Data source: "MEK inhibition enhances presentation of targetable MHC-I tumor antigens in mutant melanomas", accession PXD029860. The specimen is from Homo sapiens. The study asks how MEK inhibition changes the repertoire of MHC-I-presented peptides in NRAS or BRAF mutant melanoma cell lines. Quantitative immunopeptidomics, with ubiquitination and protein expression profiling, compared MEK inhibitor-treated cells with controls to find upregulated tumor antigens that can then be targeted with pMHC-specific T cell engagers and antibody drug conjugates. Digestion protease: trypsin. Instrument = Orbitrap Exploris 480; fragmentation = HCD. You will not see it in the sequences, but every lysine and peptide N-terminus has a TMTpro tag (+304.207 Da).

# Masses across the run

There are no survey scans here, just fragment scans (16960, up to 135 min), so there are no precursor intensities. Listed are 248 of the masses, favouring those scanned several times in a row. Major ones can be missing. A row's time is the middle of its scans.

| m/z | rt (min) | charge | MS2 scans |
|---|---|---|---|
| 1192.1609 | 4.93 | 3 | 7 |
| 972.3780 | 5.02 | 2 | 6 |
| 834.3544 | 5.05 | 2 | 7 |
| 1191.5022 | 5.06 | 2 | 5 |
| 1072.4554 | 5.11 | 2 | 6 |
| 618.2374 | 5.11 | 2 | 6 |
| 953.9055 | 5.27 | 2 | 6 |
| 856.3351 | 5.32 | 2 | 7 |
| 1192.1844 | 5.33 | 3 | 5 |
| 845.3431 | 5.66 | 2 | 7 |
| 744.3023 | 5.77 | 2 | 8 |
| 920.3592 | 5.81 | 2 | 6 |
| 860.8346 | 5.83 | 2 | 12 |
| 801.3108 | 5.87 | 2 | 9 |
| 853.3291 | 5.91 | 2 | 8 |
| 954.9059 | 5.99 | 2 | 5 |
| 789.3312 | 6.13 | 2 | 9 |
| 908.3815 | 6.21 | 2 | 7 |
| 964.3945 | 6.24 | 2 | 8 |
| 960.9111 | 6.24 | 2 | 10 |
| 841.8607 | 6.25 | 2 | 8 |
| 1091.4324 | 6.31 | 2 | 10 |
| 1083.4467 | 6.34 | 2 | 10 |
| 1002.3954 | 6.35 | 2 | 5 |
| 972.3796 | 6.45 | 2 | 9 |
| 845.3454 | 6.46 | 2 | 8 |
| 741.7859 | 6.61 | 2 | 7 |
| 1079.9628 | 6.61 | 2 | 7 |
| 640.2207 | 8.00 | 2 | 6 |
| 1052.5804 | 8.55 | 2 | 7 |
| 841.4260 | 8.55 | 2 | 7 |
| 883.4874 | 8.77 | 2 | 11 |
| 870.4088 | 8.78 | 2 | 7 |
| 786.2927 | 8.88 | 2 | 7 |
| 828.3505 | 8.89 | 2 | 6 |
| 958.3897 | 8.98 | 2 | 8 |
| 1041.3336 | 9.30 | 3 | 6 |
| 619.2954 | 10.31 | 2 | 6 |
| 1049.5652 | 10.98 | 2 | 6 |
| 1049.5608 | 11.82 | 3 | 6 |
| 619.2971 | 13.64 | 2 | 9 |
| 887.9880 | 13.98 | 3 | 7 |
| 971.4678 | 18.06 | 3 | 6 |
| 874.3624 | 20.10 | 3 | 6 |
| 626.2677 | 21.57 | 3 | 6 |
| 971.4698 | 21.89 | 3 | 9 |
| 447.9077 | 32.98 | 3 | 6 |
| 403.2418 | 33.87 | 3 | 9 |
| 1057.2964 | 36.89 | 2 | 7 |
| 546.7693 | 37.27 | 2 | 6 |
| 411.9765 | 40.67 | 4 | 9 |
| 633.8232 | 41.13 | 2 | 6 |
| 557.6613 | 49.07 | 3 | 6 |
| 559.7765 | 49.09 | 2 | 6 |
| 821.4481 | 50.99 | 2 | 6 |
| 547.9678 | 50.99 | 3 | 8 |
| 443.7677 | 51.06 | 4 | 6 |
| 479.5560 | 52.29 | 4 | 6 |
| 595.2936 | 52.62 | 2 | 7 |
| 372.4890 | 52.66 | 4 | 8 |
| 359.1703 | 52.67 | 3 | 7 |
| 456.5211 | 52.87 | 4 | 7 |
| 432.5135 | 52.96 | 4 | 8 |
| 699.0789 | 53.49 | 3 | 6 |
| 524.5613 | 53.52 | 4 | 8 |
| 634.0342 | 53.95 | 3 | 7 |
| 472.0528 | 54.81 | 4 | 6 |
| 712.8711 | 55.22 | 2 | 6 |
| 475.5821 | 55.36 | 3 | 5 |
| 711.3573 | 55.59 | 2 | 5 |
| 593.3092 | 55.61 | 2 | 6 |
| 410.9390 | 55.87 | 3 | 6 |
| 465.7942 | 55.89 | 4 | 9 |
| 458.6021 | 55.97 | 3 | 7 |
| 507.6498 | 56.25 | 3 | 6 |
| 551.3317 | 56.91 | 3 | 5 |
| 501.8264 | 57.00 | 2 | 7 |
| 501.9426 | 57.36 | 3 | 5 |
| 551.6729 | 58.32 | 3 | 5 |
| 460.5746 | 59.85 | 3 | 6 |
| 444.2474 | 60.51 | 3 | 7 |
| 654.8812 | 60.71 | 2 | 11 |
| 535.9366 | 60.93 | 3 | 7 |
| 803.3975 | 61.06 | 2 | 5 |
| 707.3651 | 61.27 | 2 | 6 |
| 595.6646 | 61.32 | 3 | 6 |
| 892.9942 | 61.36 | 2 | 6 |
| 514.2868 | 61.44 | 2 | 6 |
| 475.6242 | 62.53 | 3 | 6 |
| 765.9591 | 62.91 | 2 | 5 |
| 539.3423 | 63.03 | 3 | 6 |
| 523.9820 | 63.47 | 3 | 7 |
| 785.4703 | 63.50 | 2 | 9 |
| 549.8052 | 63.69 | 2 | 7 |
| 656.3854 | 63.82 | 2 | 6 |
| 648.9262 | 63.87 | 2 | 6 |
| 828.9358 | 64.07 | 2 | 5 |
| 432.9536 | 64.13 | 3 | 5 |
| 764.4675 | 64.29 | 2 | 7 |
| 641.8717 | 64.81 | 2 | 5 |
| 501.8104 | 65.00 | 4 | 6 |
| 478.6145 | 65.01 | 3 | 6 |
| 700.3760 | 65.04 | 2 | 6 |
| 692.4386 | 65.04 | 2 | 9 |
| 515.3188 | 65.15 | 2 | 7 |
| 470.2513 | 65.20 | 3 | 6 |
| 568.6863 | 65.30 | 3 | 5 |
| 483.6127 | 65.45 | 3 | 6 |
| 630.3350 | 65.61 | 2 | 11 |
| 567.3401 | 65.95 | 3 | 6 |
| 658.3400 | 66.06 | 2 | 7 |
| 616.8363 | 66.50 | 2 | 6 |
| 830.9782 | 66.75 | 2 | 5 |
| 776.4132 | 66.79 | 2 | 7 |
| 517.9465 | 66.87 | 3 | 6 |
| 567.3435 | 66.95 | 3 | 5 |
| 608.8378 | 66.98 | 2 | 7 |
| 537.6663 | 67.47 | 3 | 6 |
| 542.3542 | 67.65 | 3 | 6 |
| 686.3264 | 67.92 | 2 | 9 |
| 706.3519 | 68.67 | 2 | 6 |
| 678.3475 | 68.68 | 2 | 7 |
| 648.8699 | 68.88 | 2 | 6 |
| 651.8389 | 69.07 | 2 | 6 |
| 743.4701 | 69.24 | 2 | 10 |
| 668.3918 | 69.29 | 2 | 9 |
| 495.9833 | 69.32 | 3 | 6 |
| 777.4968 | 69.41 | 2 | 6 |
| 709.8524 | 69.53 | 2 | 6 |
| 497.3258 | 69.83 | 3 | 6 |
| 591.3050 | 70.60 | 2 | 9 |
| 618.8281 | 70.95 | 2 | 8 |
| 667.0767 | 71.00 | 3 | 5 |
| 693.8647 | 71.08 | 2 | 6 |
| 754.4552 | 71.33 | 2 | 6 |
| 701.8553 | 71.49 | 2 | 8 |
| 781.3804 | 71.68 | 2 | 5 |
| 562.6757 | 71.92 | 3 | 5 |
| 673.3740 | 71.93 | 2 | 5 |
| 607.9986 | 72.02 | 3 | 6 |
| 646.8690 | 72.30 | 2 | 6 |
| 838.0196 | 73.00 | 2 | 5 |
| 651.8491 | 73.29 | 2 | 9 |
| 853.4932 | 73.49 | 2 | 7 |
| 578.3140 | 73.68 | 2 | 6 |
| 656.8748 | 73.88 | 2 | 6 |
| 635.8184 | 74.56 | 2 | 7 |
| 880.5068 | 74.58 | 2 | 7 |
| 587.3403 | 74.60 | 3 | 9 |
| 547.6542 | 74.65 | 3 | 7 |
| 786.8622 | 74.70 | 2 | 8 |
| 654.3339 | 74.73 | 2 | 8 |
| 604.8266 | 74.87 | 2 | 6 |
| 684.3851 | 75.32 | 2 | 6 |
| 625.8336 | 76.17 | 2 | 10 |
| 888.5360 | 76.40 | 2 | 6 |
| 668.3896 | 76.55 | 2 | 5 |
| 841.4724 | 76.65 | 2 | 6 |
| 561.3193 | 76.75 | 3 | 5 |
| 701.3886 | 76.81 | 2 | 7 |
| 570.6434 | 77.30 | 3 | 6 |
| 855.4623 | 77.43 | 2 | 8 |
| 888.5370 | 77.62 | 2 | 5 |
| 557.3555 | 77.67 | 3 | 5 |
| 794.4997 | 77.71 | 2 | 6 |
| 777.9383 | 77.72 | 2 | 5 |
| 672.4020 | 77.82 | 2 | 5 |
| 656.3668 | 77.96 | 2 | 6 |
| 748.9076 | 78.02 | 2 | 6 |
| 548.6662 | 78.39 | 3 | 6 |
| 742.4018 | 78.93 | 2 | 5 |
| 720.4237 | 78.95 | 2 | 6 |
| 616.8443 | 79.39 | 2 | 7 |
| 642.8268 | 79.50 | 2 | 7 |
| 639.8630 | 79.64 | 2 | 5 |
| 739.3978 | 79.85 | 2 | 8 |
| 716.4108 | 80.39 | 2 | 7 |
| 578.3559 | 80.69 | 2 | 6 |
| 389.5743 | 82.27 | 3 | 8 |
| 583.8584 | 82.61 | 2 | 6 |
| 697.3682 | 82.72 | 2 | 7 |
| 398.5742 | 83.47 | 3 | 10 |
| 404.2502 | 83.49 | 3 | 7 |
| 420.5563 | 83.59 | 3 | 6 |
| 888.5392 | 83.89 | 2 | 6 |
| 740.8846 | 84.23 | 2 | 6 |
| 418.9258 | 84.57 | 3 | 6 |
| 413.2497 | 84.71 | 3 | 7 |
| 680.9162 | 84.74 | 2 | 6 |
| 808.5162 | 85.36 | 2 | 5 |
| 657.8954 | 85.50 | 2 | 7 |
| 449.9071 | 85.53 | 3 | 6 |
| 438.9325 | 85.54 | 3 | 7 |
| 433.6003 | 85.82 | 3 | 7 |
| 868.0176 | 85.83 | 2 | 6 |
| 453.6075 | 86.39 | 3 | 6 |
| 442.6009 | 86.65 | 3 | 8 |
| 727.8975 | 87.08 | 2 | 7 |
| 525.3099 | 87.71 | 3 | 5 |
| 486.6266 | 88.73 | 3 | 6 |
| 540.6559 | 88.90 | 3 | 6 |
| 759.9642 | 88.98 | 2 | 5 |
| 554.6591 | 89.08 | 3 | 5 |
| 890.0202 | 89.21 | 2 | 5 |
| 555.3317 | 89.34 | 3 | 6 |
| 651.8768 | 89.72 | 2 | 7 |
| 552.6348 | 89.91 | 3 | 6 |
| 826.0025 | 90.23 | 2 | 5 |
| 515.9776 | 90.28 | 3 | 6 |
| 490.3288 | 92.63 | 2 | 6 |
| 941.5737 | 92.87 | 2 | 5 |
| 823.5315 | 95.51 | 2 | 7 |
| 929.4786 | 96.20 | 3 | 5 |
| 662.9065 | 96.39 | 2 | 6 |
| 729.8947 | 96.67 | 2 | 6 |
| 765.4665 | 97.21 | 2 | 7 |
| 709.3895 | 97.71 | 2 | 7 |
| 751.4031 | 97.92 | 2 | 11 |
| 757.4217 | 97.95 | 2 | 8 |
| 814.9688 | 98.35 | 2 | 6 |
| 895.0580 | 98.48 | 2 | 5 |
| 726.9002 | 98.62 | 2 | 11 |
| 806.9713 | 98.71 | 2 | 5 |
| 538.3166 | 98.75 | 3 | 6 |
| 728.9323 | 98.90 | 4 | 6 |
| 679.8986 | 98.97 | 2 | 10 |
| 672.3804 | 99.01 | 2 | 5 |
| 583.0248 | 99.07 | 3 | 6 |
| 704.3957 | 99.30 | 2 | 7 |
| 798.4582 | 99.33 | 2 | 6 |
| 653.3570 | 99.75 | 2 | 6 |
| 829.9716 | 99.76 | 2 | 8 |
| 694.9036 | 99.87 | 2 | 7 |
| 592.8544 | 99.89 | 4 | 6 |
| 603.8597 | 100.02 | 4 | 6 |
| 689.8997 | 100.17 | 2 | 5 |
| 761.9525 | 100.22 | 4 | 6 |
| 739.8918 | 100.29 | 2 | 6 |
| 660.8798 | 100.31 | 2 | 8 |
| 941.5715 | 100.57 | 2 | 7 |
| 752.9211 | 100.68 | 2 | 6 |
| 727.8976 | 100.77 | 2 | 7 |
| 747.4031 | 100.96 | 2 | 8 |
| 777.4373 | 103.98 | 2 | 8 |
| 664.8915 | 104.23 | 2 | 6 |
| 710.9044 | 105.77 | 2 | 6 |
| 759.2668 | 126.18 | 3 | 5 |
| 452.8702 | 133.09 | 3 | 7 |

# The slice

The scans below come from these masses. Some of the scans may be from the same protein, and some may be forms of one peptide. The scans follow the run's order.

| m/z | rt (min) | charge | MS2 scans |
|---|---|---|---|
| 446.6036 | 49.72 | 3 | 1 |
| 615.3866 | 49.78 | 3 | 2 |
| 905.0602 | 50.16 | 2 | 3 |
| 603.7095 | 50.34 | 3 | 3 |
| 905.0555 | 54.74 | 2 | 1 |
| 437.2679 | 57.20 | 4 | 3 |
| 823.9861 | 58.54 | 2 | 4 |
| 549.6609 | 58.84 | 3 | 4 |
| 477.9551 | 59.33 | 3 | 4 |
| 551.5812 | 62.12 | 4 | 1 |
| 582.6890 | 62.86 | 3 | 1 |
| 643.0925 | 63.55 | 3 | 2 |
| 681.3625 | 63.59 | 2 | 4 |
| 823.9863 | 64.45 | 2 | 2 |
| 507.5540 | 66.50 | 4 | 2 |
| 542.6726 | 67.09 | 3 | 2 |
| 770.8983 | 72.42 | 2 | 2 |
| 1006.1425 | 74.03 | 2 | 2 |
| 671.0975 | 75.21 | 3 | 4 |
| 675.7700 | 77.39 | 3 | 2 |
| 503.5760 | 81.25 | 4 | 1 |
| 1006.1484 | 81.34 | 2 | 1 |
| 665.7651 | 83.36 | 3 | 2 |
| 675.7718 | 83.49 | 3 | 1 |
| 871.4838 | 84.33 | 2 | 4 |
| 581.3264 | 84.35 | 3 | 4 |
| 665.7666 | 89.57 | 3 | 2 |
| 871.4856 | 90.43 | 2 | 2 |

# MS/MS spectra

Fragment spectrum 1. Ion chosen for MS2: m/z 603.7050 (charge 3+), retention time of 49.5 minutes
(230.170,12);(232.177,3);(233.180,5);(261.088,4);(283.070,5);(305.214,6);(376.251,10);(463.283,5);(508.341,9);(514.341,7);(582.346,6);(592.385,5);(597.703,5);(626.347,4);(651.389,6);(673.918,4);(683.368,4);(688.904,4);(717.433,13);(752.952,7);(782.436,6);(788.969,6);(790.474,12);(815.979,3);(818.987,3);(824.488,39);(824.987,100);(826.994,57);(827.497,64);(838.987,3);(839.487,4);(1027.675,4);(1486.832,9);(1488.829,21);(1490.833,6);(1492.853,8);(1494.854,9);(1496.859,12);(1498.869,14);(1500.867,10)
Best candidate: ASYGVSKGK
Reliability: 0.99
Also possible: none close
Protein: Heterogeneous nuclear ribonucleoprotein U (HNRNPU, Q00839)
Labelled peaks: 305.214 whole tag; 376.251 b1; 463.283 b2; 508.341 y2; 514.341 y4++; 592.385 y6++; 597.703 p-H2O+++; 626.347 b3; 651.389 b7++; 673.918 y7++; 683.368 b4; 717.433 y8++; 782.436 b5; 1027.675 y4

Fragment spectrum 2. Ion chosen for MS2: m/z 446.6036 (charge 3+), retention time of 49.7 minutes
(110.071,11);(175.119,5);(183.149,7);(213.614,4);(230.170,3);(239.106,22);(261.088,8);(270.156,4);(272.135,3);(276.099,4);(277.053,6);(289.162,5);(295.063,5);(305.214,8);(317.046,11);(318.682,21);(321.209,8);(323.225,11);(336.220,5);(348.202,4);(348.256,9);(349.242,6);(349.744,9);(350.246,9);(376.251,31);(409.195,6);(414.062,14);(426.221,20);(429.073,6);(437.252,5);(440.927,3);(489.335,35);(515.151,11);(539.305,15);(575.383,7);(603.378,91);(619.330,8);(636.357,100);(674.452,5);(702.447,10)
Best candidate: ALNVPLHNR
Reliability: 0.99
Also possible: none close
Protein: Protein phosphatase 1 regulatory subunit 21 (PPP1R21, Q6ZMI0)
Labelled peaks: 110.071 immonium H; 175.119 y1; 213.614 y3++; 270.156 y4++; 272.135 y2-NH3; 289.162 y2; 305.214 whole tag; 318.682 y5++; 348.202 int. PLH; 348.256 a1; 376.251 b1; 409.195 y3-NH3; 426.221 y3; 440.927 p-NH3+++; 489.335 b2; 539.305 y4; 575.383 a3; 603.378 b3; 619.330 y5-NH3; 636.357 y5; 674.452 a4; 702.447 b4

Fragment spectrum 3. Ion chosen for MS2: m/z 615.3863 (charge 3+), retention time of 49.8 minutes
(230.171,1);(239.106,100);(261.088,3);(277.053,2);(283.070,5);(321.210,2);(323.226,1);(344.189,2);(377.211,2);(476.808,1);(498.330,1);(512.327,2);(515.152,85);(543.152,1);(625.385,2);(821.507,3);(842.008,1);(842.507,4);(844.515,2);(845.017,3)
Best candidate: KQSAQELK
Reliability: 0.50
Also possible: none close
Protein: Target of rapamycin complex 2 subunit MAPKAP1 (MAPKAP1, Q9BPZ7), if the peptide is right
Labelled peaks: 476.808 b3++; 512.327 b4++; 821.507 y4

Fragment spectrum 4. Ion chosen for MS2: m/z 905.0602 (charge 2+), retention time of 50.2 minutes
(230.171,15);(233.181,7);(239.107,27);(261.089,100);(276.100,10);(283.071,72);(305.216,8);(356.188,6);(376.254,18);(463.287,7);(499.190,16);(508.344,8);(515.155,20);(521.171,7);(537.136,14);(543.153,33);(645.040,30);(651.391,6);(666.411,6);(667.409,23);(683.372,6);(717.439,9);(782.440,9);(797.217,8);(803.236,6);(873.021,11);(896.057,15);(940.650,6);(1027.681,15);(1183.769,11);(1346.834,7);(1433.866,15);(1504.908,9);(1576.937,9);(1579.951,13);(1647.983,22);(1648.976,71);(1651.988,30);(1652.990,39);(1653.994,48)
Same neutral mass as scan 1, in a different charge state. The peaks in common include that scan's b1, b2, b4, b5, b7++, y2, y4 and y8++.
Best candidate: ASYGVSKGK
Reliability: 0.99
Also possible: none close
Protein: Heterogeneous nuclear ribonucleoprotein U (HNRNPU, Q00839)
Labelled peaks: 305.216 whole tag; 376.254 b1; 463.287 b2; 508.344 y2; 651.391 b7++; 683.372 b4; 717.439 y8++; 782.440 b5; 896.057 p-H2O++; 940.650 y3; 1027.681 y4; 1183.769 y6; 1346.834 y7; 1433.866 y8

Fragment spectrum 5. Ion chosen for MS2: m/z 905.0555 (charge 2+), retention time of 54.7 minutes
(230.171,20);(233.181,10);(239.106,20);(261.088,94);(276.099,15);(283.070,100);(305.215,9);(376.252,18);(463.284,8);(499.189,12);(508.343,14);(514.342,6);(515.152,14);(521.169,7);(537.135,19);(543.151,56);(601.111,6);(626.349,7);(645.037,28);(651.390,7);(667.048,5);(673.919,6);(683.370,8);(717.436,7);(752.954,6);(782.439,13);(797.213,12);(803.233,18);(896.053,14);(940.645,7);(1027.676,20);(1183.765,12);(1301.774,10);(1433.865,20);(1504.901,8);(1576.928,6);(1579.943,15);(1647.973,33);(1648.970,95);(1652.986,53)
The same neutral mass as scan 1, in a different charge state, but 5 min later. The peaks in common include that scan's b4, b5, b7++, y2, y4, y4++, y7++ and y8++.
Best candidate: ASYGVSKGK
Reliability: 0.99
Also possible: none close
Protein: Heterogeneous nuclear ribonucleoprotein U (HNRNPU, Q00839)
Labelled peaks: 305.215 whole tag; 376.252 b1; 463.284 b2; 508.343 y2; 514.342 y4++; 626.349 b3; 651.390 b7++; 673.919 y7++; 683.370 b4; 717.436 y8++; 782.439 b5; 896.053 p-H2O++; 940.645 y3; 1027.676 y4; 1183.765 y6; 1301.774 b7; 1433.865 y8

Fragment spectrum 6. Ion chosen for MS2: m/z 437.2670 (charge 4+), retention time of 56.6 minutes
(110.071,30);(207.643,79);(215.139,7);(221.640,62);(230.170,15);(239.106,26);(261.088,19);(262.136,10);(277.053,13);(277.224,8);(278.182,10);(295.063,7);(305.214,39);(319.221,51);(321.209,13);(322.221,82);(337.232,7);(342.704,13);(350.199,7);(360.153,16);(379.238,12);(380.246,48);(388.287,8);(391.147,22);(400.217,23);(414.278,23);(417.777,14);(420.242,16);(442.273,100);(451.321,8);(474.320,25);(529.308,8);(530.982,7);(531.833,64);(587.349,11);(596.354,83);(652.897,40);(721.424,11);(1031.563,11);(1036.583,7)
Best candidate: HLEDIVRQK
Reliability: 0.99
Also possible: none close
Protein: E3 ubiquitin-protein ligase TRIP12 (TRIP12, Q14669)
Labelled peaks: 110.071 immonium H; 221.640 b1++; 278.182 b2++; 305.214 whole tag; 342.704 b3++; 400.217 b4++; 414.278 a1; 417.777 y4++; 442.273 b1; 451.321 y1; 474.320 y5++; 531.833 y6++; 587.349 y7-H2O++; 596.354 y7++; 652.897 y8++

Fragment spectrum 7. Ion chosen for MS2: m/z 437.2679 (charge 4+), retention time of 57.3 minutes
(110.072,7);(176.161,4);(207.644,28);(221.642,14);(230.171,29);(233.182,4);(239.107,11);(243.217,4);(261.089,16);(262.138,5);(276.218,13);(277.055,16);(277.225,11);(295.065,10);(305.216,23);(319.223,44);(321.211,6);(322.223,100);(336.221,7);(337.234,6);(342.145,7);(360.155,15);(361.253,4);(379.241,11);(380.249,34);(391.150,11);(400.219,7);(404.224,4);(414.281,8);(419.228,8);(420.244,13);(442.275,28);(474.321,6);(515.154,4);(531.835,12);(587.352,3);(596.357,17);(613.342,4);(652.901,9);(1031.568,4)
The same precursor as scan 6. Recurring here: scan 6's b1, b1++, b4++, y5++, y6++, y7++ and y8++.
Best candidate: HLEDIVRQK
Reliability: 0.98
Also possible: none close
Protein: E3 ubiquitin-protein ligase TRIP12 (TRIP12, Q14669)
Labelled peaks: 110.072 immonium H; 221.642 b1++; 305.216 whole tag; 400.219 b4++; 414.281 a1; 442.275 b1; 474.321 y5++; 531.835 y6++; 587.352 y7-H2O++; 596.357 y7++; 652.901 y8++

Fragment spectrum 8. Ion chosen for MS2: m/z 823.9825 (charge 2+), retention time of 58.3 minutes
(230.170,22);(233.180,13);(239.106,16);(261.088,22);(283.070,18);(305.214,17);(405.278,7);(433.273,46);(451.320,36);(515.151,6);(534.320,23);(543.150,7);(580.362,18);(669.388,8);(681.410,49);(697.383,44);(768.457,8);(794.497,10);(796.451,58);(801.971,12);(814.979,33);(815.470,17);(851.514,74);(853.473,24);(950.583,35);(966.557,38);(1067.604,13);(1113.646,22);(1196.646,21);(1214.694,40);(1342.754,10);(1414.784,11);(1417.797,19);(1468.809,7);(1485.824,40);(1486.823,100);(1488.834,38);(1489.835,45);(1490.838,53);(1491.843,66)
Best candidate: QTYVGITEK
Reliability: 0.99
Also possible: none close
Protein: U5 small nuclear ribonucleoprotein 200 kDa helicase (SNRNP200, O75643)
Labelled peaks: 305.214 whole tag; 405.278 a1; 433.273 b1; 451.320 y1; 534.320 b2; 580.362 y2; 669.388 a3; 681.410 y3; 697.383 b3; 768.457 a4; 794.497 y4; 796.451 b4; 814.979 p-H2O++; 815.470 p-NH3++; 851.514 y5; 853.473 b5; 950.583 y6; 966.557 b6; 1067.604 b7; 1113.646 y7; 1196.646 b8; 1214.694 y8

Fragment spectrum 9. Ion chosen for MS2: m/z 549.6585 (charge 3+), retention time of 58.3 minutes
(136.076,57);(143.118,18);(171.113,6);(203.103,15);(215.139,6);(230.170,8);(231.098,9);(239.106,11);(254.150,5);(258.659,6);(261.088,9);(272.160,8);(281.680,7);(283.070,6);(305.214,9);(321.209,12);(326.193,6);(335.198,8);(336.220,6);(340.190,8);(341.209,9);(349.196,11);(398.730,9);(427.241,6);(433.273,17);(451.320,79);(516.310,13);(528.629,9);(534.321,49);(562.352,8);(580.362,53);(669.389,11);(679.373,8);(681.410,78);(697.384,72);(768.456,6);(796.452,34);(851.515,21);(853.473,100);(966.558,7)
The same neutral mass as scan 8, at another charge and at about the same time. The peaks in common include that scan's b3, b4, b5, b6, y1, y2, y3 and y5.
Best candidate: QTYVGITEK
Reliability: 0.99
Also possible: none close
Protein: U5 small nuclear ribonucleoprotein 200 kDa helicase (SNRNP200, O75643)
Labelled peaks: 136.076 immonium Y; 143.118 int. GI-CO; 171.113 int. GI; 203.103 int. TE-CO; 215.139 int. IT; 231.098 int. TE; 254.150 int. GIT-H2O; 272.160 int. GIT; 281.680 y2-H2O++; 305.214 whole tag; 341.209 y3++; 433.273 b1; 451.320 y1; 516.310 b2-H2O; 534.321 b2; 562.352 y2-H2O; 580.362 y2; 669.389 a3; 679.373 b3-H2O; 681.410 y3; 697.384 b3; 768.456 a4; 796.452 b4; 851.515 y5; 853.473 b5; 966.558 b6

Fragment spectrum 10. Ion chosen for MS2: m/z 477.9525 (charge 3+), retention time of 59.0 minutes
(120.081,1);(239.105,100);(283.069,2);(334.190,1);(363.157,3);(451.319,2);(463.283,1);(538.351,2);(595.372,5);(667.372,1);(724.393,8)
Best candidate: GTFGGLGSK
Reliability: 0.99
Also possible: none close
Protein: Neuroblast differentiation-associated protein AHNAK (AHNAK, Q09666)
Labelled peaks: 120.081 immonium F; 451.319 y1; 463.283 b2; 538.351 y2; 595.372 y3; 667.372 b4; 724.393 b5

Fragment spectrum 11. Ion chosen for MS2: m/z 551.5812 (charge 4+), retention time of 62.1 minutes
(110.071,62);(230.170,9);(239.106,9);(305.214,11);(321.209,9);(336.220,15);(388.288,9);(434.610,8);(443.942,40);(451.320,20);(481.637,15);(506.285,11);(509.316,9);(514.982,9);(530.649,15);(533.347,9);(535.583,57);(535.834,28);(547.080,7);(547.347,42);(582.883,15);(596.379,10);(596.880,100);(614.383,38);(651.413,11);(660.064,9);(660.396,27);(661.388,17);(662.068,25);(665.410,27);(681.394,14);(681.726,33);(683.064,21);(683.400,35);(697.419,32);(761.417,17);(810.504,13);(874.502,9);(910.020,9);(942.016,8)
Best candidate: AVADKVHLM(ox)YK
Reliability: 0.99
Also possible: none close
Protein: E3 ubiquitin/ISG15 ligase TRIM25 (TRIM25, Q14258)
Labelled peaks: 110.071 immonium H; 305.214 whole tag; 443.942 b7+++; 451.320 y1; 481.637 b8+++; 506.285 y5++; 514.982 y7+++; 530.649 b9+++; 535.583 p-CH4SO++++; 535.834 p-CH4SO++++ isotope; 547.080 p-H2O++++; 547.347 b5++; 596.880 b6++; 614.383 y2; 661.388 b4; 665.410 b7++; 697.419 y3-CH4SO; 761.417 y3; 810.504 y4-CH4SO; 874.502 y4

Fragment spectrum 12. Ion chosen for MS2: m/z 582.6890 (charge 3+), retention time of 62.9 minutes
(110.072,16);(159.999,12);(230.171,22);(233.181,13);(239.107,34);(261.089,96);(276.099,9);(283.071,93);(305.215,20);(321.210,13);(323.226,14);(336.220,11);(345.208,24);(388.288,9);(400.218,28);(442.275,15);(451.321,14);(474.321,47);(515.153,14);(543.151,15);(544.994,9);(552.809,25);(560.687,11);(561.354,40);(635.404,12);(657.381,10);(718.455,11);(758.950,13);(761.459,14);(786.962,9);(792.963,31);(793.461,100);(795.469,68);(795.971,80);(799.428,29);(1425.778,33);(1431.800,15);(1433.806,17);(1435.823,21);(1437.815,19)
The same neutral mass as scan 7, in a different charge state, but 6 min later. The peaks in common include scan 7's b1, b4++ and y5++.
Best candidate: HLEDIVRQK
Reliability: 0.55
Also possible: none close
Protein: E3 ubiquitin-protein ligase TRIP12 (TRIP12, Q14669), if the peptide is right
Labelled peaks: 110.072 immonium H; 305.215 whole tag; 400.218 b4++; 442.275 b1; 451.321 y1; 474.321 y5++; 718.455 y3-NH3; 799.428 b4

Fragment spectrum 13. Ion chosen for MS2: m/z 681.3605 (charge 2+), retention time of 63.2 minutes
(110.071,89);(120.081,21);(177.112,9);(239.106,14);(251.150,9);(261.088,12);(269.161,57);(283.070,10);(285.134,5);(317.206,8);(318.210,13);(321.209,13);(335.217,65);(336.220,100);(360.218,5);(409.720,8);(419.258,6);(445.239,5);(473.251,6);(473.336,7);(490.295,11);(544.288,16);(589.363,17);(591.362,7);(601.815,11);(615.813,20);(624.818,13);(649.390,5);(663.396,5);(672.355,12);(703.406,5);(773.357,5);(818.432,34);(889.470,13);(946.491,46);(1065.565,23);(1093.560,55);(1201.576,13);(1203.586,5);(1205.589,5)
Best candidate: NAVNDAGFHL
Reliability: 0.99
Also possible: none close
Protein: Calpain-3 (CAPN3, P20807)
Labelled peaks: 110.071 immonium H; 120.081 immonium F; 251.150 y2-H2O; 269.161 y2; 285.134 int. FH; 419.258 b1; 473.251 y4; 490.295 b2; 544.288 y5; 589.363 b3; 615.813 b9++; 672.355 p-H2O++; 703.406 b4; 773.357 y7; 818.432 b5; 889.470 b6; 946.491 b7; 1065.565 a8; 1093.560 b8

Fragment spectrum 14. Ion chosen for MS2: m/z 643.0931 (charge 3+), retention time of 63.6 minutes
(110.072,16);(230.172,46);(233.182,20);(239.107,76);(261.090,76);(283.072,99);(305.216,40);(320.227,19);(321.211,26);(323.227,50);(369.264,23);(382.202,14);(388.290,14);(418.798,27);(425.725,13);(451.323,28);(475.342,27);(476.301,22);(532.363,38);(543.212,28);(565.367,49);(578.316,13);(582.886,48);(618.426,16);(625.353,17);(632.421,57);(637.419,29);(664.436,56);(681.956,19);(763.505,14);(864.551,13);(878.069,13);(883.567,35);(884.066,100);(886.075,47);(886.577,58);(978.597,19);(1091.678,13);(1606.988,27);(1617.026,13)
Best candidate: KVLNTVVNK
Reliability: 0.99
Also possible: none close
Protein: Calpain-3 (CAPN3, P20807)
Labelled peaks: 305.216 whole tag; 369.264 b1++; 418.798 b2++; 451.323 y1; 475.342 b3++; 532.363 b4++; 565.367 y2; 582.886 b5++; 632.421 b6++; 637.419 p-NH3+++; 664.436 y3; 681.956 b7++; 763.505 y4; 864.551 y5; 978.597 y6; 1091.678 y7

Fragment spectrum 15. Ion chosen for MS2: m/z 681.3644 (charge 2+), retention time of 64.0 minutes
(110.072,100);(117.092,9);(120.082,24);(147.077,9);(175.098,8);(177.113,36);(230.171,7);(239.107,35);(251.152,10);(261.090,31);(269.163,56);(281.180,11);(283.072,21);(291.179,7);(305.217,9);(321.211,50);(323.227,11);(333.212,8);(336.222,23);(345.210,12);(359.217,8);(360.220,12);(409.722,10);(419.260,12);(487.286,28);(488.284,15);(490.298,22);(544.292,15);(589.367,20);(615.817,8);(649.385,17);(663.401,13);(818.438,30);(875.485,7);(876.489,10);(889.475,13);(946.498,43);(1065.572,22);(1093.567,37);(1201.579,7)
Same precursor as scan 13. Recurring here: that scan's b3, b5, b6, b7, b8, b9++, y2 and y5.
Best candidate: NAVNDAGFHL
Reliability: 0.99
Also possible: none close
Protein: Calpain-3 (CAPN3, P20807)
Labelled peaks: 110.072 immonium H; 120.082 immonium F; 251.152 y2-H2O; 269.163 y2; 305.217 whole tag; 419.260 b1; 490.298 b2; 544.292 y5; 589.367 b3; 615.817 b9++; 818.438 b5; 889.475 b6; 946.498 b7; 1065.572 a8; 1093.567 b8

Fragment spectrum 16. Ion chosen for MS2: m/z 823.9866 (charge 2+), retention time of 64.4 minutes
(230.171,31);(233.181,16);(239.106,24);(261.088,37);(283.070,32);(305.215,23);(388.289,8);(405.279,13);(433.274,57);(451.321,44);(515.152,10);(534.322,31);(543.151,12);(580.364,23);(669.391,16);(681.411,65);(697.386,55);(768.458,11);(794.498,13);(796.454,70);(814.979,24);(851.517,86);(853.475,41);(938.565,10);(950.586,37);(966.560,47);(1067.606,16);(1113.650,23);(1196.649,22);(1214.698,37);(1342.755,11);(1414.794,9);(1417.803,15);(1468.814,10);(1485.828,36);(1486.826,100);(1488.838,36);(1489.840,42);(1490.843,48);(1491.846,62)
Same neutral mass as scan 9, in a different charge state, but 6 min later. Recurring here: scan 9's b3, b4, b5, b6, y1, y2, y3 and y5.
Best candidate: QTYVGITEK
Reliability: 0.99
Also possible: none close
Protein: U5 small nuclear ribonucleoprotein 200 kDa helicase (SNRNP200, O75643)
Labelled peaks: 305.215 whole tag; 405.279 a1; 433.274 b1; 451.321 y1; 534.322 b2; 580.364 y2; 669.391 a3; 681.411 y3; 697.386 b3; 768.458 a4; 794.498 y4; 796.454 b4; 814.979 p-H2O++; 851.517 y5; 853.475 b5; 938.565 a6; 950.586 y6; 966.560 b6; 1067.606 b7; 1113.650 y7; 1196.649 b8; 1214.698 y8

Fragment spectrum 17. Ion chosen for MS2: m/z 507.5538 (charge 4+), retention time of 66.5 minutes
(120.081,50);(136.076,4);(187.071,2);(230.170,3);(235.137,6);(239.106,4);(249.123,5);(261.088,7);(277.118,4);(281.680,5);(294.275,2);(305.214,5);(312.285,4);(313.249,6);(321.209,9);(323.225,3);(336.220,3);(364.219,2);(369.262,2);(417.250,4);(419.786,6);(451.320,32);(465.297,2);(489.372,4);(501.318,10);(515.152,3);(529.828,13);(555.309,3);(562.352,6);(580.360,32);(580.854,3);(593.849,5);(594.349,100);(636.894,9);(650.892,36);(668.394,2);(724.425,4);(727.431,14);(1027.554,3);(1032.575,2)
Best candidate: KTYGEIFEK
Reliability: 0.99
Also possible: none close
Protein: NADH dehydrogenase [ubiquinone] 1 subunit C2 (NDUFC2, O95298)
Labelled peaks: 120.081 immonium F; 136.076 immonium Y; 187.071 int. GE; 249.123 int. FE-CO; 277.118 int. FE; 281.680 y2-H2O++; 305.214 whole tag; 364.219 y3++; 369.262 b1++; 419.786 b2++; 451.320 y1; 501.318 b3++; 529.828 b4++; 562.352 y2-H2O; 580.360 y2; 594.349 b5++; 650.892 b6++; 724.425 b7++; 727.431 y3

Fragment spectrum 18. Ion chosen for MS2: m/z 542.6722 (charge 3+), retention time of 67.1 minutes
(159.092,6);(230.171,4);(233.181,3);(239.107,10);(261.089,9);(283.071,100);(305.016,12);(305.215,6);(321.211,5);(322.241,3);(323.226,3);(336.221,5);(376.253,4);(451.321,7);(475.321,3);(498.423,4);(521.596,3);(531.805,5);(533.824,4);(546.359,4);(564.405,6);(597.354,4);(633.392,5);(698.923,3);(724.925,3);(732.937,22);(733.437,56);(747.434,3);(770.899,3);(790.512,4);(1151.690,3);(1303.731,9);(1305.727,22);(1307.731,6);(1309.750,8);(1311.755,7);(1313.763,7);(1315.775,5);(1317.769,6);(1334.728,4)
Best candidate: AVASWSRIK
Reliability: 0.90
Also possible: none close
Protein: Endothelin receptor type B (EDNRB, P24530)
Labelled peaks: 159.092 immonium W; 305.215 whole tag; 376.253 b1; 451.321 y1; 475.321 b2; 531.805 b7++; 546.359 b3; 564.405 y2; 633.392 b4; 790.512 y4-NH3; 1151.690 y7

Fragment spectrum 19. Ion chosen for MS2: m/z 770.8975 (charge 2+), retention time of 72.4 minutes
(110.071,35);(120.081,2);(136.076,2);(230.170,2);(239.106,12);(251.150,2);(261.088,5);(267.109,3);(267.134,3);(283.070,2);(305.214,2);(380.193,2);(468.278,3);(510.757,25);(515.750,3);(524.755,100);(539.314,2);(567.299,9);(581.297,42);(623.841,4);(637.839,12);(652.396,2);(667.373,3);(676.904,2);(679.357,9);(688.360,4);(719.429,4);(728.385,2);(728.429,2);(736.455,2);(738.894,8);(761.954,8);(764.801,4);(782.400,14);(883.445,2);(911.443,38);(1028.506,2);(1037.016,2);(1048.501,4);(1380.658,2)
Best candidate: YAQDEHLITF
Reliability: 0.99
Also possible: none close
Protein: U5 small nuclear ribonucleoprotein 200 kDa helicase (SNRNP200, O75643)
Labelled peaks: 110.071 immonium H; 120.081 immonium F; 136.076 immonium Y; 251.150 int. HL; 267.109 int. EH; 267.134 y2; 305.214 whole tag; 380.193 int. EHL; 468.278 b1; 515.750 b6-H2O++; 524.755 b6++; 539.314 b2; 581.297 b7++; 637.839 b8++; 667.373 b3; 679.357 b9-H2O++; 688.360 b9++; 782.400 b4; 883.445 a5; 911.443 b5; 1048.501 b6

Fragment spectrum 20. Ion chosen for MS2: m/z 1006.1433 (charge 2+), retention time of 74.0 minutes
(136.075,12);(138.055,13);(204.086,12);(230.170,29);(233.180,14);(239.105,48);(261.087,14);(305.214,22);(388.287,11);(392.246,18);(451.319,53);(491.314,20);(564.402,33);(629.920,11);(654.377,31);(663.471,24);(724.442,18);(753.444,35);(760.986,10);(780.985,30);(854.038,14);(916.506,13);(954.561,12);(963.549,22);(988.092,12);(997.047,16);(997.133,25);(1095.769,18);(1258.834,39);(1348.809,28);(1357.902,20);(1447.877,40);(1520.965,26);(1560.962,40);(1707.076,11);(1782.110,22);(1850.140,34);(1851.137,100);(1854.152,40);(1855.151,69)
Best candidate: SVYVYKVLK
Reliability: 0.99
Also possible: none close
Protein: Histone H2B type 1-D (H2BC5, P58876) (or a close relative)
Labelled peaks: 136.075 immonium Y; 305.214 whole tag; 392.246 b1; 451.319 y1; 491.314 b2; 564.402 y2; 629.920 y5++; 654.377 b3; 663.471 y3; 724.442 b7++; 753.444 b4; 760.986 y7++; 780.985 b8++; 916.506 b5; 997.133 p-H2O++; 1095.769 y4; 1258.834 y5; 1348.809 b6; 1357.902 y6; 1447.877 b7; 1520.965 y7; 1560.962 b8

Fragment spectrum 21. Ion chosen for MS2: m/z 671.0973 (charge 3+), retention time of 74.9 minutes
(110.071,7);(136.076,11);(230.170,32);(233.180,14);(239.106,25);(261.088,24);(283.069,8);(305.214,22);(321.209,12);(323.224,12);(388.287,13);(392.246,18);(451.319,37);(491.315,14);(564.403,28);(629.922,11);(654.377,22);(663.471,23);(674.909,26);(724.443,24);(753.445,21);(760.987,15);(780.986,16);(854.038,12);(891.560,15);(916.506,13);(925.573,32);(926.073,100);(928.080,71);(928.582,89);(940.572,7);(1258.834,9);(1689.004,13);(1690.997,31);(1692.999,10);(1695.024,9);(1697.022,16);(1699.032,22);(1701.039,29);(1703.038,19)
The same neutral mass as scan 20, at another charge. Shared peaks include that scan's b7++, b8++, y1, y2, y3, y5, y5++ and y7++.
Best candidate: SVYVYKVLK
Reliability: 0.99
Also possible: none close
Protein: Histone H2B type 1-D (H2BC5, P58876) (or a close relative)
Labelled peaks: 136.076 immonium Y; 305.214 whole tag; 392.246 b1; 451.319 y1; 491.315 b2; 564.403 y2; 629.922 y5++; 654.377 b3; 663.471 y3; 674.909 b6++; 724.443 b7++; 753.445 b4; 760.987 y7++; 780.986 b8++; 916.506 b5; 1258.834 y5

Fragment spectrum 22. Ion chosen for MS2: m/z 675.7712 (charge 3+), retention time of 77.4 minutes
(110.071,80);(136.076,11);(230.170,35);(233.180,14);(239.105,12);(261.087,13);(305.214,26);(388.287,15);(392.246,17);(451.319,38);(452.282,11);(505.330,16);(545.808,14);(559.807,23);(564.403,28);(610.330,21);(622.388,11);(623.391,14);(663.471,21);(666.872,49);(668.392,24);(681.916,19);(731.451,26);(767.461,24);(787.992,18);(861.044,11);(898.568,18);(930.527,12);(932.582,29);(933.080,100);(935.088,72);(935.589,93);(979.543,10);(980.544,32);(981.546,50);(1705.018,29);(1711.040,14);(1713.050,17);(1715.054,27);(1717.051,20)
Best candidate: SIYVYKVLK
Reliability: 0.99
Also possible: none close
Protein: Histone H2B type 3-B (H2BC26, Q8N257) (or a close relative)
Labelled peaks: 136.076 immonium Y; 305.214 whole tag; 392.246 b1; 451.319 y1; 505.330 b2; 564.403 y2; 663.471 y3; 668.392 b3; 681.916 b6++; 731.451 b7++; 767.461 b4; 787.992 b8++; 930.527 b5

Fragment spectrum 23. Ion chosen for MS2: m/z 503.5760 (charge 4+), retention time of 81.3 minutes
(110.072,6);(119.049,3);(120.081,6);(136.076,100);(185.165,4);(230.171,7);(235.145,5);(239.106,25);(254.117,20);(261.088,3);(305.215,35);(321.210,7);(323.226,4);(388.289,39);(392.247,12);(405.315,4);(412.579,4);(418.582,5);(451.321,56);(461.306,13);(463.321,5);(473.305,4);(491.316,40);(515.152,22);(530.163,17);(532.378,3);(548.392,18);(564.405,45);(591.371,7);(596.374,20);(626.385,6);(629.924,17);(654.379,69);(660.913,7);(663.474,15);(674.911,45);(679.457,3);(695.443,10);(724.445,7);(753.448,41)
The same neutral mass as scan 20, in a different charge state, but 7 min later. The peaks in common include that scan's b2, b3, b4, b7++, y1, y2, y3 and y5++.
Best candidate: SVYVYKVLK
Reliability: 0.99
Also possible: none close
Protein: Histone H2B type 1-D (H2BC5, P58876) (or a close relative)
Labelled peaks: 136.076 immonium Y; 305.215 whole tag; 392.247 b1; 451.321 y1; 463.321 a2; 473.305 b2-H2O; 491.316 b2; 532.378 int. KV; 548.392 y4++; 564.405 y2; 596.374 int. YK; 626.385 a3; 629.924 y5++; 654.379 b3; 663.474 y3; 674.911 b6++; 679.457 y6++; 695.443 int. VYK; 724.445 b7++; 753.448 b4

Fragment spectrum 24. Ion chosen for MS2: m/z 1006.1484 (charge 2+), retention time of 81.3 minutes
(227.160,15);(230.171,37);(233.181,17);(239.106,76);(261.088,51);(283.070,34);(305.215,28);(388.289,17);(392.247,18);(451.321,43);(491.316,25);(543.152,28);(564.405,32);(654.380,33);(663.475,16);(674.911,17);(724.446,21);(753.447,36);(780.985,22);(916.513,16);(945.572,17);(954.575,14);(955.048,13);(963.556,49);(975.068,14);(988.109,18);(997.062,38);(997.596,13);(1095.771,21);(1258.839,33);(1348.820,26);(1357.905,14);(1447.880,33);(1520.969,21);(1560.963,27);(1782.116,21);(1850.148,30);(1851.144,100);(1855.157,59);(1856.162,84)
Same neutral mass as scan 23, at another charge and at about the same time. The peaks in common include that scan's b2, b3, b4, b6++, b7++, y1, y2 and y3.
Best candidate: SVYVYKVLK
Reliability: 0.99
Also possible: none close
Protein: Histone H2B type 1-D (H2BC5, P58876) (or a close relative)
Labelled peaks: 305.215 whole tag; 392.247 b1; 451.321 y1; 491.316 b2; 564.405 y2; 654.380 b3; 663.475 y3; 674.911 b6++; 724.446 b7++; 753.447 b4; 780.985 b8++; 916.513 b5; 1095.771 y4; 1258.839 y5; 1348.820 b6; 1357.905 y6; 1447.880 b7; 1520.969 y7; 1560.963 b8

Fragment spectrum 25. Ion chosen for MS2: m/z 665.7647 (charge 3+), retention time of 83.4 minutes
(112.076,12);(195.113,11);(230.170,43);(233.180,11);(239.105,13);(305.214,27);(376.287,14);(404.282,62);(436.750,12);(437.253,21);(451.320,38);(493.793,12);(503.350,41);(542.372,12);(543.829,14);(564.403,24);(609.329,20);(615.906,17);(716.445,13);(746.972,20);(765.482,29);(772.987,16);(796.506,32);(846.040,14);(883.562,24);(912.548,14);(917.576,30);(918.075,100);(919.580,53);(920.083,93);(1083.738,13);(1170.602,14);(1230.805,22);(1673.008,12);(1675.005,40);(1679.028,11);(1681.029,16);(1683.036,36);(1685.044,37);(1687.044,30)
Best candidate: VVYVFSKLK
Reliability: 0.99
Also possible: none close
Protein: Melanoma-derived growth regulatory protein (MIA, Q16674)
Labelled peaks: 305.214 whole tag; 376.287 a1; 404.282 b1; 451.320 y1; 503.350 b2; 542.372 y4++; 564.403 y2; 615.906 y5++; 716.445 b7++; 746.972 y7++; 765.482 b4; 772.987 b8++; 796.506 y8++; 912.548 b5; 1083.738 y4; 1230.805 y5

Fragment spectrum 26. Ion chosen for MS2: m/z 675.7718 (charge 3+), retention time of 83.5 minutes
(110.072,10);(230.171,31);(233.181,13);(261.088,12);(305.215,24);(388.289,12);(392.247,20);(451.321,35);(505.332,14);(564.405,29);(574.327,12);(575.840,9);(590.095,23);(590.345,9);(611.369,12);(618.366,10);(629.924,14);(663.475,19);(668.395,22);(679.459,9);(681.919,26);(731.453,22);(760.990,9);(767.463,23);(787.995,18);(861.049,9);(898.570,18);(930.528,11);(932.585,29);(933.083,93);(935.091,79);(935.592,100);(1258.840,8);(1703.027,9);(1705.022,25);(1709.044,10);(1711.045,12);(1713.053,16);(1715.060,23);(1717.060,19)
Same precursor as scan 22, but 6 min later. Shared peaks include scan 22's b4, b5, b6++, b7++, b8++, y1, y2 and y3.
Best candidate: SIYVYKVLK
Reliability: 0.99
Also possible: none close
Protein: Histone H2B type 3-B (H2BC26, Q8N257) (or a close relative)
Labelled peaks: 305.215 whole tag; 392.247 b1; 451.321 y1; 505.332 b2; 564.405 y2; 629.924 y5++; 663.475 y3; 668.395 b3; 679.459 y6++; 681.919 b6++; 731.453 b7++; 760.990 y7++; 767.463 b4; 787.995 b8++; 930.528 b5; 1258.840 y5

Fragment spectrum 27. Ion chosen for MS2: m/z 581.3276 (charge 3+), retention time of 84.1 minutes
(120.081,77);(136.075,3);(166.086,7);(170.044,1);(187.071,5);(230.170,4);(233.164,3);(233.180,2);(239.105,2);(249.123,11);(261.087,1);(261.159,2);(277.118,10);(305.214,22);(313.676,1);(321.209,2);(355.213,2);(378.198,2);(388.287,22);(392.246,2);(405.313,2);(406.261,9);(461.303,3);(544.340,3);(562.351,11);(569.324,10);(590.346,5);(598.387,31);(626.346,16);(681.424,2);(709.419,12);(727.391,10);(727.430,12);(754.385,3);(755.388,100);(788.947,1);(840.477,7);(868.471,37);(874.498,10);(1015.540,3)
Best candidate: TYGEIFEKF
Reliability: 0.99
Also possible: none close
Protein: NADH dehydrogenase [ubiquinone] 1 subunit C2 (NDUFC2, O95298)
Labelled peaks: 120.081 immonium F; 136.075 immonium Y; 166.086 y1; 187.071 int. GE; 233.164 int. IF-CO; 249.123 int. FE-CO; 261.159 int. IF; 277.118 int. FE; 305.214 whole tag; 355.213 y3-H2O++; 406.261 b1; 544.340 int. EK-H2O; 562.351 int. EK; 569.324 b2; 598.387 y2; 626.346 b3; 709.419 y3-H2O; 727.391 a4; 727.430 y3; 755.388 b4; 788.947 b8++; 840.477 a5; 868.471 b5; 874.498 y4; 1015.540 b6

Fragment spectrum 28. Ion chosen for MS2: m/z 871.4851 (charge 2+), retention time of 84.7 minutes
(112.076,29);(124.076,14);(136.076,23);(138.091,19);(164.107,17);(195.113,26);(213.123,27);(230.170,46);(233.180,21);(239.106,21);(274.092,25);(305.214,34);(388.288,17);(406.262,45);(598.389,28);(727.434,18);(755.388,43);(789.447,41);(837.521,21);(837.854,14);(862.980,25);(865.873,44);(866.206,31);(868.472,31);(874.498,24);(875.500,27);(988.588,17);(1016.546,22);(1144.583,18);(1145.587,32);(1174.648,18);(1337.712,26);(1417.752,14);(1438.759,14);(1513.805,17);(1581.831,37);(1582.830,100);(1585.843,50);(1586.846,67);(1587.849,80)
The same neutral mass as scan 27, at another charge. Shared peaks include that scan's b1, b4, b5, y2, y3 and y4.
Best candidate: TYGEIFEKF
Reliability: 0.99
Also possible: none close
Protein: NADH dehydrogenase [ubiquinone] 1 subunit C2 (NDUFC2, O95298)
Labelled peaks: 136.076 immonium Y; 305.214 whole tag; 406.262 b1; 598.389 y2; 727.434 y3; 755.388 b4; 862.980 p-NH3++; 868.472 b5; 874.498 y4; 1144.583 b7

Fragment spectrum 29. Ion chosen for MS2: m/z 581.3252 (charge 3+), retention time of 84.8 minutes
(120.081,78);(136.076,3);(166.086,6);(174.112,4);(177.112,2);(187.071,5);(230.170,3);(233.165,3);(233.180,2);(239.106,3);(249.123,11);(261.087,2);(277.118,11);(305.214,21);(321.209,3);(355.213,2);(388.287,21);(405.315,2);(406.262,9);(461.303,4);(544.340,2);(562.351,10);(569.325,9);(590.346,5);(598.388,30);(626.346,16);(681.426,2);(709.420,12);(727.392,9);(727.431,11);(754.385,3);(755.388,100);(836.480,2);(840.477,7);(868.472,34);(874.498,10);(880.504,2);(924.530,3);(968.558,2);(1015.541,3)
The same neutral mass as scan 28, in a different charge state and at about the same time. Recurring here: scan 28's b1, b4, b5, y2, y3 and y4.
Best candidate: TYGEIFEKF
Reliability: 0.99
Also possible: none close
Protein: NADH dehydrogenase [ubiquinone] 1 subunit C2 (NDUFC2, O95298)
Labelled peaks: 120.081 immonium F; 136.076 immonium Y; 166.086 y1; 187.071 int. GE; 249.123 int. FE-CO; 277.118 int. FE; 305.214 whole tag; 355.213 y3-H2O++; 406.262 b1; 544.340 int. EK-H2O; 562.351 int. EK; 569.325 b2; 598.388 y2; 626.346 b3; 709.420 y3-H2O; 727.392 a4; 727.431 y3; 755.388 b4; 840.477 a5; 868.472 b5; 874.498 y4; 1015.541 b6

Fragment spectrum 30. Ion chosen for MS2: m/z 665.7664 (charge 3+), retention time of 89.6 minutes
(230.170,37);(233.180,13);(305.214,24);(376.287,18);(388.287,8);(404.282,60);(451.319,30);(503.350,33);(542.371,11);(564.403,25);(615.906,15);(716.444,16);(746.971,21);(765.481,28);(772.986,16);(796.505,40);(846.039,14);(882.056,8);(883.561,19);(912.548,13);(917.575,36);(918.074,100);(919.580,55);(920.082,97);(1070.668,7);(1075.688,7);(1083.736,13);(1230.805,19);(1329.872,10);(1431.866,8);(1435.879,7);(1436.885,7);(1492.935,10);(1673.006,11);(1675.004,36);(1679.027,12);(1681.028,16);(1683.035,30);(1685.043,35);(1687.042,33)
The same precursor as scan 25, but 6 min later. The peaks in common include that scan's y1, y2, y4, y4++, y5, y5++, y7++ and y8++.
Best candidate: VVYVFSKLK
Reliability: 0.99
Also possible: none close
Protein: Melanoma-derived growth regulatory protein (MIA, Q16674)
Labelled peaks: 305.214 whole tag; 376.287 a1; 404.282 b1; 451.319 y1; 503.350 b2; 542.371 y4++; 564.403 y2; 615.906 y5++; 716.444 b7++; 746.971 y7++; 765.481 b4; 772.986 b8++; 796.505 y8++; 912.548 b5; 1083.736 y4; 1230.805 y5; 1329.872 y6; 1492.935 y7

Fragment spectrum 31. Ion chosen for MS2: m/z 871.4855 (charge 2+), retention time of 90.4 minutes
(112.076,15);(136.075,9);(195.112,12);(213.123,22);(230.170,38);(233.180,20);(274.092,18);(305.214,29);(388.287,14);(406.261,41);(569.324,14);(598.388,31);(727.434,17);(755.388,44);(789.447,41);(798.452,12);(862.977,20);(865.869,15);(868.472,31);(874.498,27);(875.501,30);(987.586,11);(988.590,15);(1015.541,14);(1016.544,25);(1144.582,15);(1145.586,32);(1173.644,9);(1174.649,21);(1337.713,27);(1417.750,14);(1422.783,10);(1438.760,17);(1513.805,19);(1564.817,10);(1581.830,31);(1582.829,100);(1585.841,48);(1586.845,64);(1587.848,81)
The same precursor as scan 28, but 6 min later. Shared peaks include that scan's b1, b4, b5, b7, y2, y3 and y4.
Best candidate: TYGEIFEKF
Reliability: 0.99
Also possible: none close
Protein: NADH dehydrogenase [ubiquinone] 1 subunit C2 (NDUFC2, O95298)
Labelled peaks: 136.075 immonium Y; 305.214 whole tag; 406.261 b1; 569.324 b2; 598.388 y2; 727.434 y3; 755.388 b4; 862.977 p-NH3++; 868.472 b5; 874.498 y4; 875.501 y4 isotope; 987.586 y5; 1015.541 b6; 1144.582 b7; 1173.644 y7

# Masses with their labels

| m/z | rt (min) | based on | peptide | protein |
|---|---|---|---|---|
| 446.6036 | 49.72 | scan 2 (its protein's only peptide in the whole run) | ALNVPLHNR | PPP1R21 (rests on one peptide) |
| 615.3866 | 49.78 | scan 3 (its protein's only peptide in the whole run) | KQSAQELK (only a guess) | MAPKAP1, if the peptide is right (rests on one peptide) |
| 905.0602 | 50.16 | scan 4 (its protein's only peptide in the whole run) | ASYGVSKGK | HNRNPU (rests on one peptide) |
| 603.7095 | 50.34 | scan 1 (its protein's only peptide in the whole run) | ASYGVSKGK | HNRNPU (rests on one peptide) |
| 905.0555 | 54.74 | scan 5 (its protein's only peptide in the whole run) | ASYGVSKGK | HNRNPU (rests on one peptide) |
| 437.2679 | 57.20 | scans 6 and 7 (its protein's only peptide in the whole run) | HLEDIVRQK | TRIP12 (rests on one peptide) |
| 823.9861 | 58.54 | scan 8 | QTYVGITEK | SNRNP200 |
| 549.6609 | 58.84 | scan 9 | QTYVGITEK | SNRNP200 |
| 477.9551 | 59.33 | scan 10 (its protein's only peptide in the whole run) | GTFGGLGSK | AHNAK (rests on one peptide) |
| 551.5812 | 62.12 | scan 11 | AVADKVHLM(ox)YK | TRIM25 |
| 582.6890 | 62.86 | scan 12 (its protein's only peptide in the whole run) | HLEDIVRQK (uncertain) | TRIP12, if the peptide is right (rests on one peptide) |
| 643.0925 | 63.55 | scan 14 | KVLNTVVNK | CAPN3 |
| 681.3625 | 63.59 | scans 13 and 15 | NAVNDAGFHL | CAPN3 |
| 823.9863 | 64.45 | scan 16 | QTYVGITEK | SNRNP200 |
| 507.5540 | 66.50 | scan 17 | KTYGEIFEK | NDUFC2 |
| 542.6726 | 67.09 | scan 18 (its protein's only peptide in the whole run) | AVASWSRIK | EDNRB (rests on one peptide) |
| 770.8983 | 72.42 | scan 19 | YAQDEHLITF | SNRNP200 |
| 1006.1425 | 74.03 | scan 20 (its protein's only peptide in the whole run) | SVYVYKVLK | H2BC5 (or a close relative) (rests on one peptide) |
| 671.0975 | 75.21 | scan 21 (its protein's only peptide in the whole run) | SVYVYKVLK | H2BC5 (or a close relative) (rests on one peptide) |
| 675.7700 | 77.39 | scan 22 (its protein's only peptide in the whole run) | SIYVYKVLK | H2BC26 (or a close relative) (rests on one peptide) |
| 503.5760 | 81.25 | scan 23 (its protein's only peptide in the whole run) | SVYVYKVLK | H2BC5 (or a close relative) (rests on one peptide) |
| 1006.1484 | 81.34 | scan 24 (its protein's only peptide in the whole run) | SVYVYKVLK | H2BC5 (or a close relative) (rests on one peptide) |
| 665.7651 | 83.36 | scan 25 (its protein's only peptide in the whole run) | VVYVFSKLK | MIA (rests on one peptide) |
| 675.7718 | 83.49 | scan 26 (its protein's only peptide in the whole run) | SIYVYKVLK | H2BC26 (or a close relative) (rests on one peptide) |
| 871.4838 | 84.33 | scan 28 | TYGEIFEKF | NDUFC2 |
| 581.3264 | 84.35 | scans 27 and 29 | TYGEIFEKF | NDUFC2 |
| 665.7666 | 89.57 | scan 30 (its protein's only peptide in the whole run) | VVYVFSKLK | MIA (rests on one peptide) |
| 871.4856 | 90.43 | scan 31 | TYGEIFEKF | NDUFC2 |

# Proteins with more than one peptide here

- Scans 8, 9, 16 and 19: 2 peptides of U5 small nuclear ribonucleoprotein 200 kDa helicase (SNRNP200, O75643). These scans cover residues 687-695 and 1245-1254 of its 2136 residues.
- Scans 13, 14 and 15: 2 peptides of Calpain-3 (CAPN3, P20807). These scans cover residues 675-683 and 749-758 of its 821 residues.
- Scans 17, 27, 28, 29 and 31: 2 peptides of NADH dehydrogenase [ubiquinone] 1 subunit C2 (NDUFC2, O95298). These scans cover residues 106-115 of its 119 residues.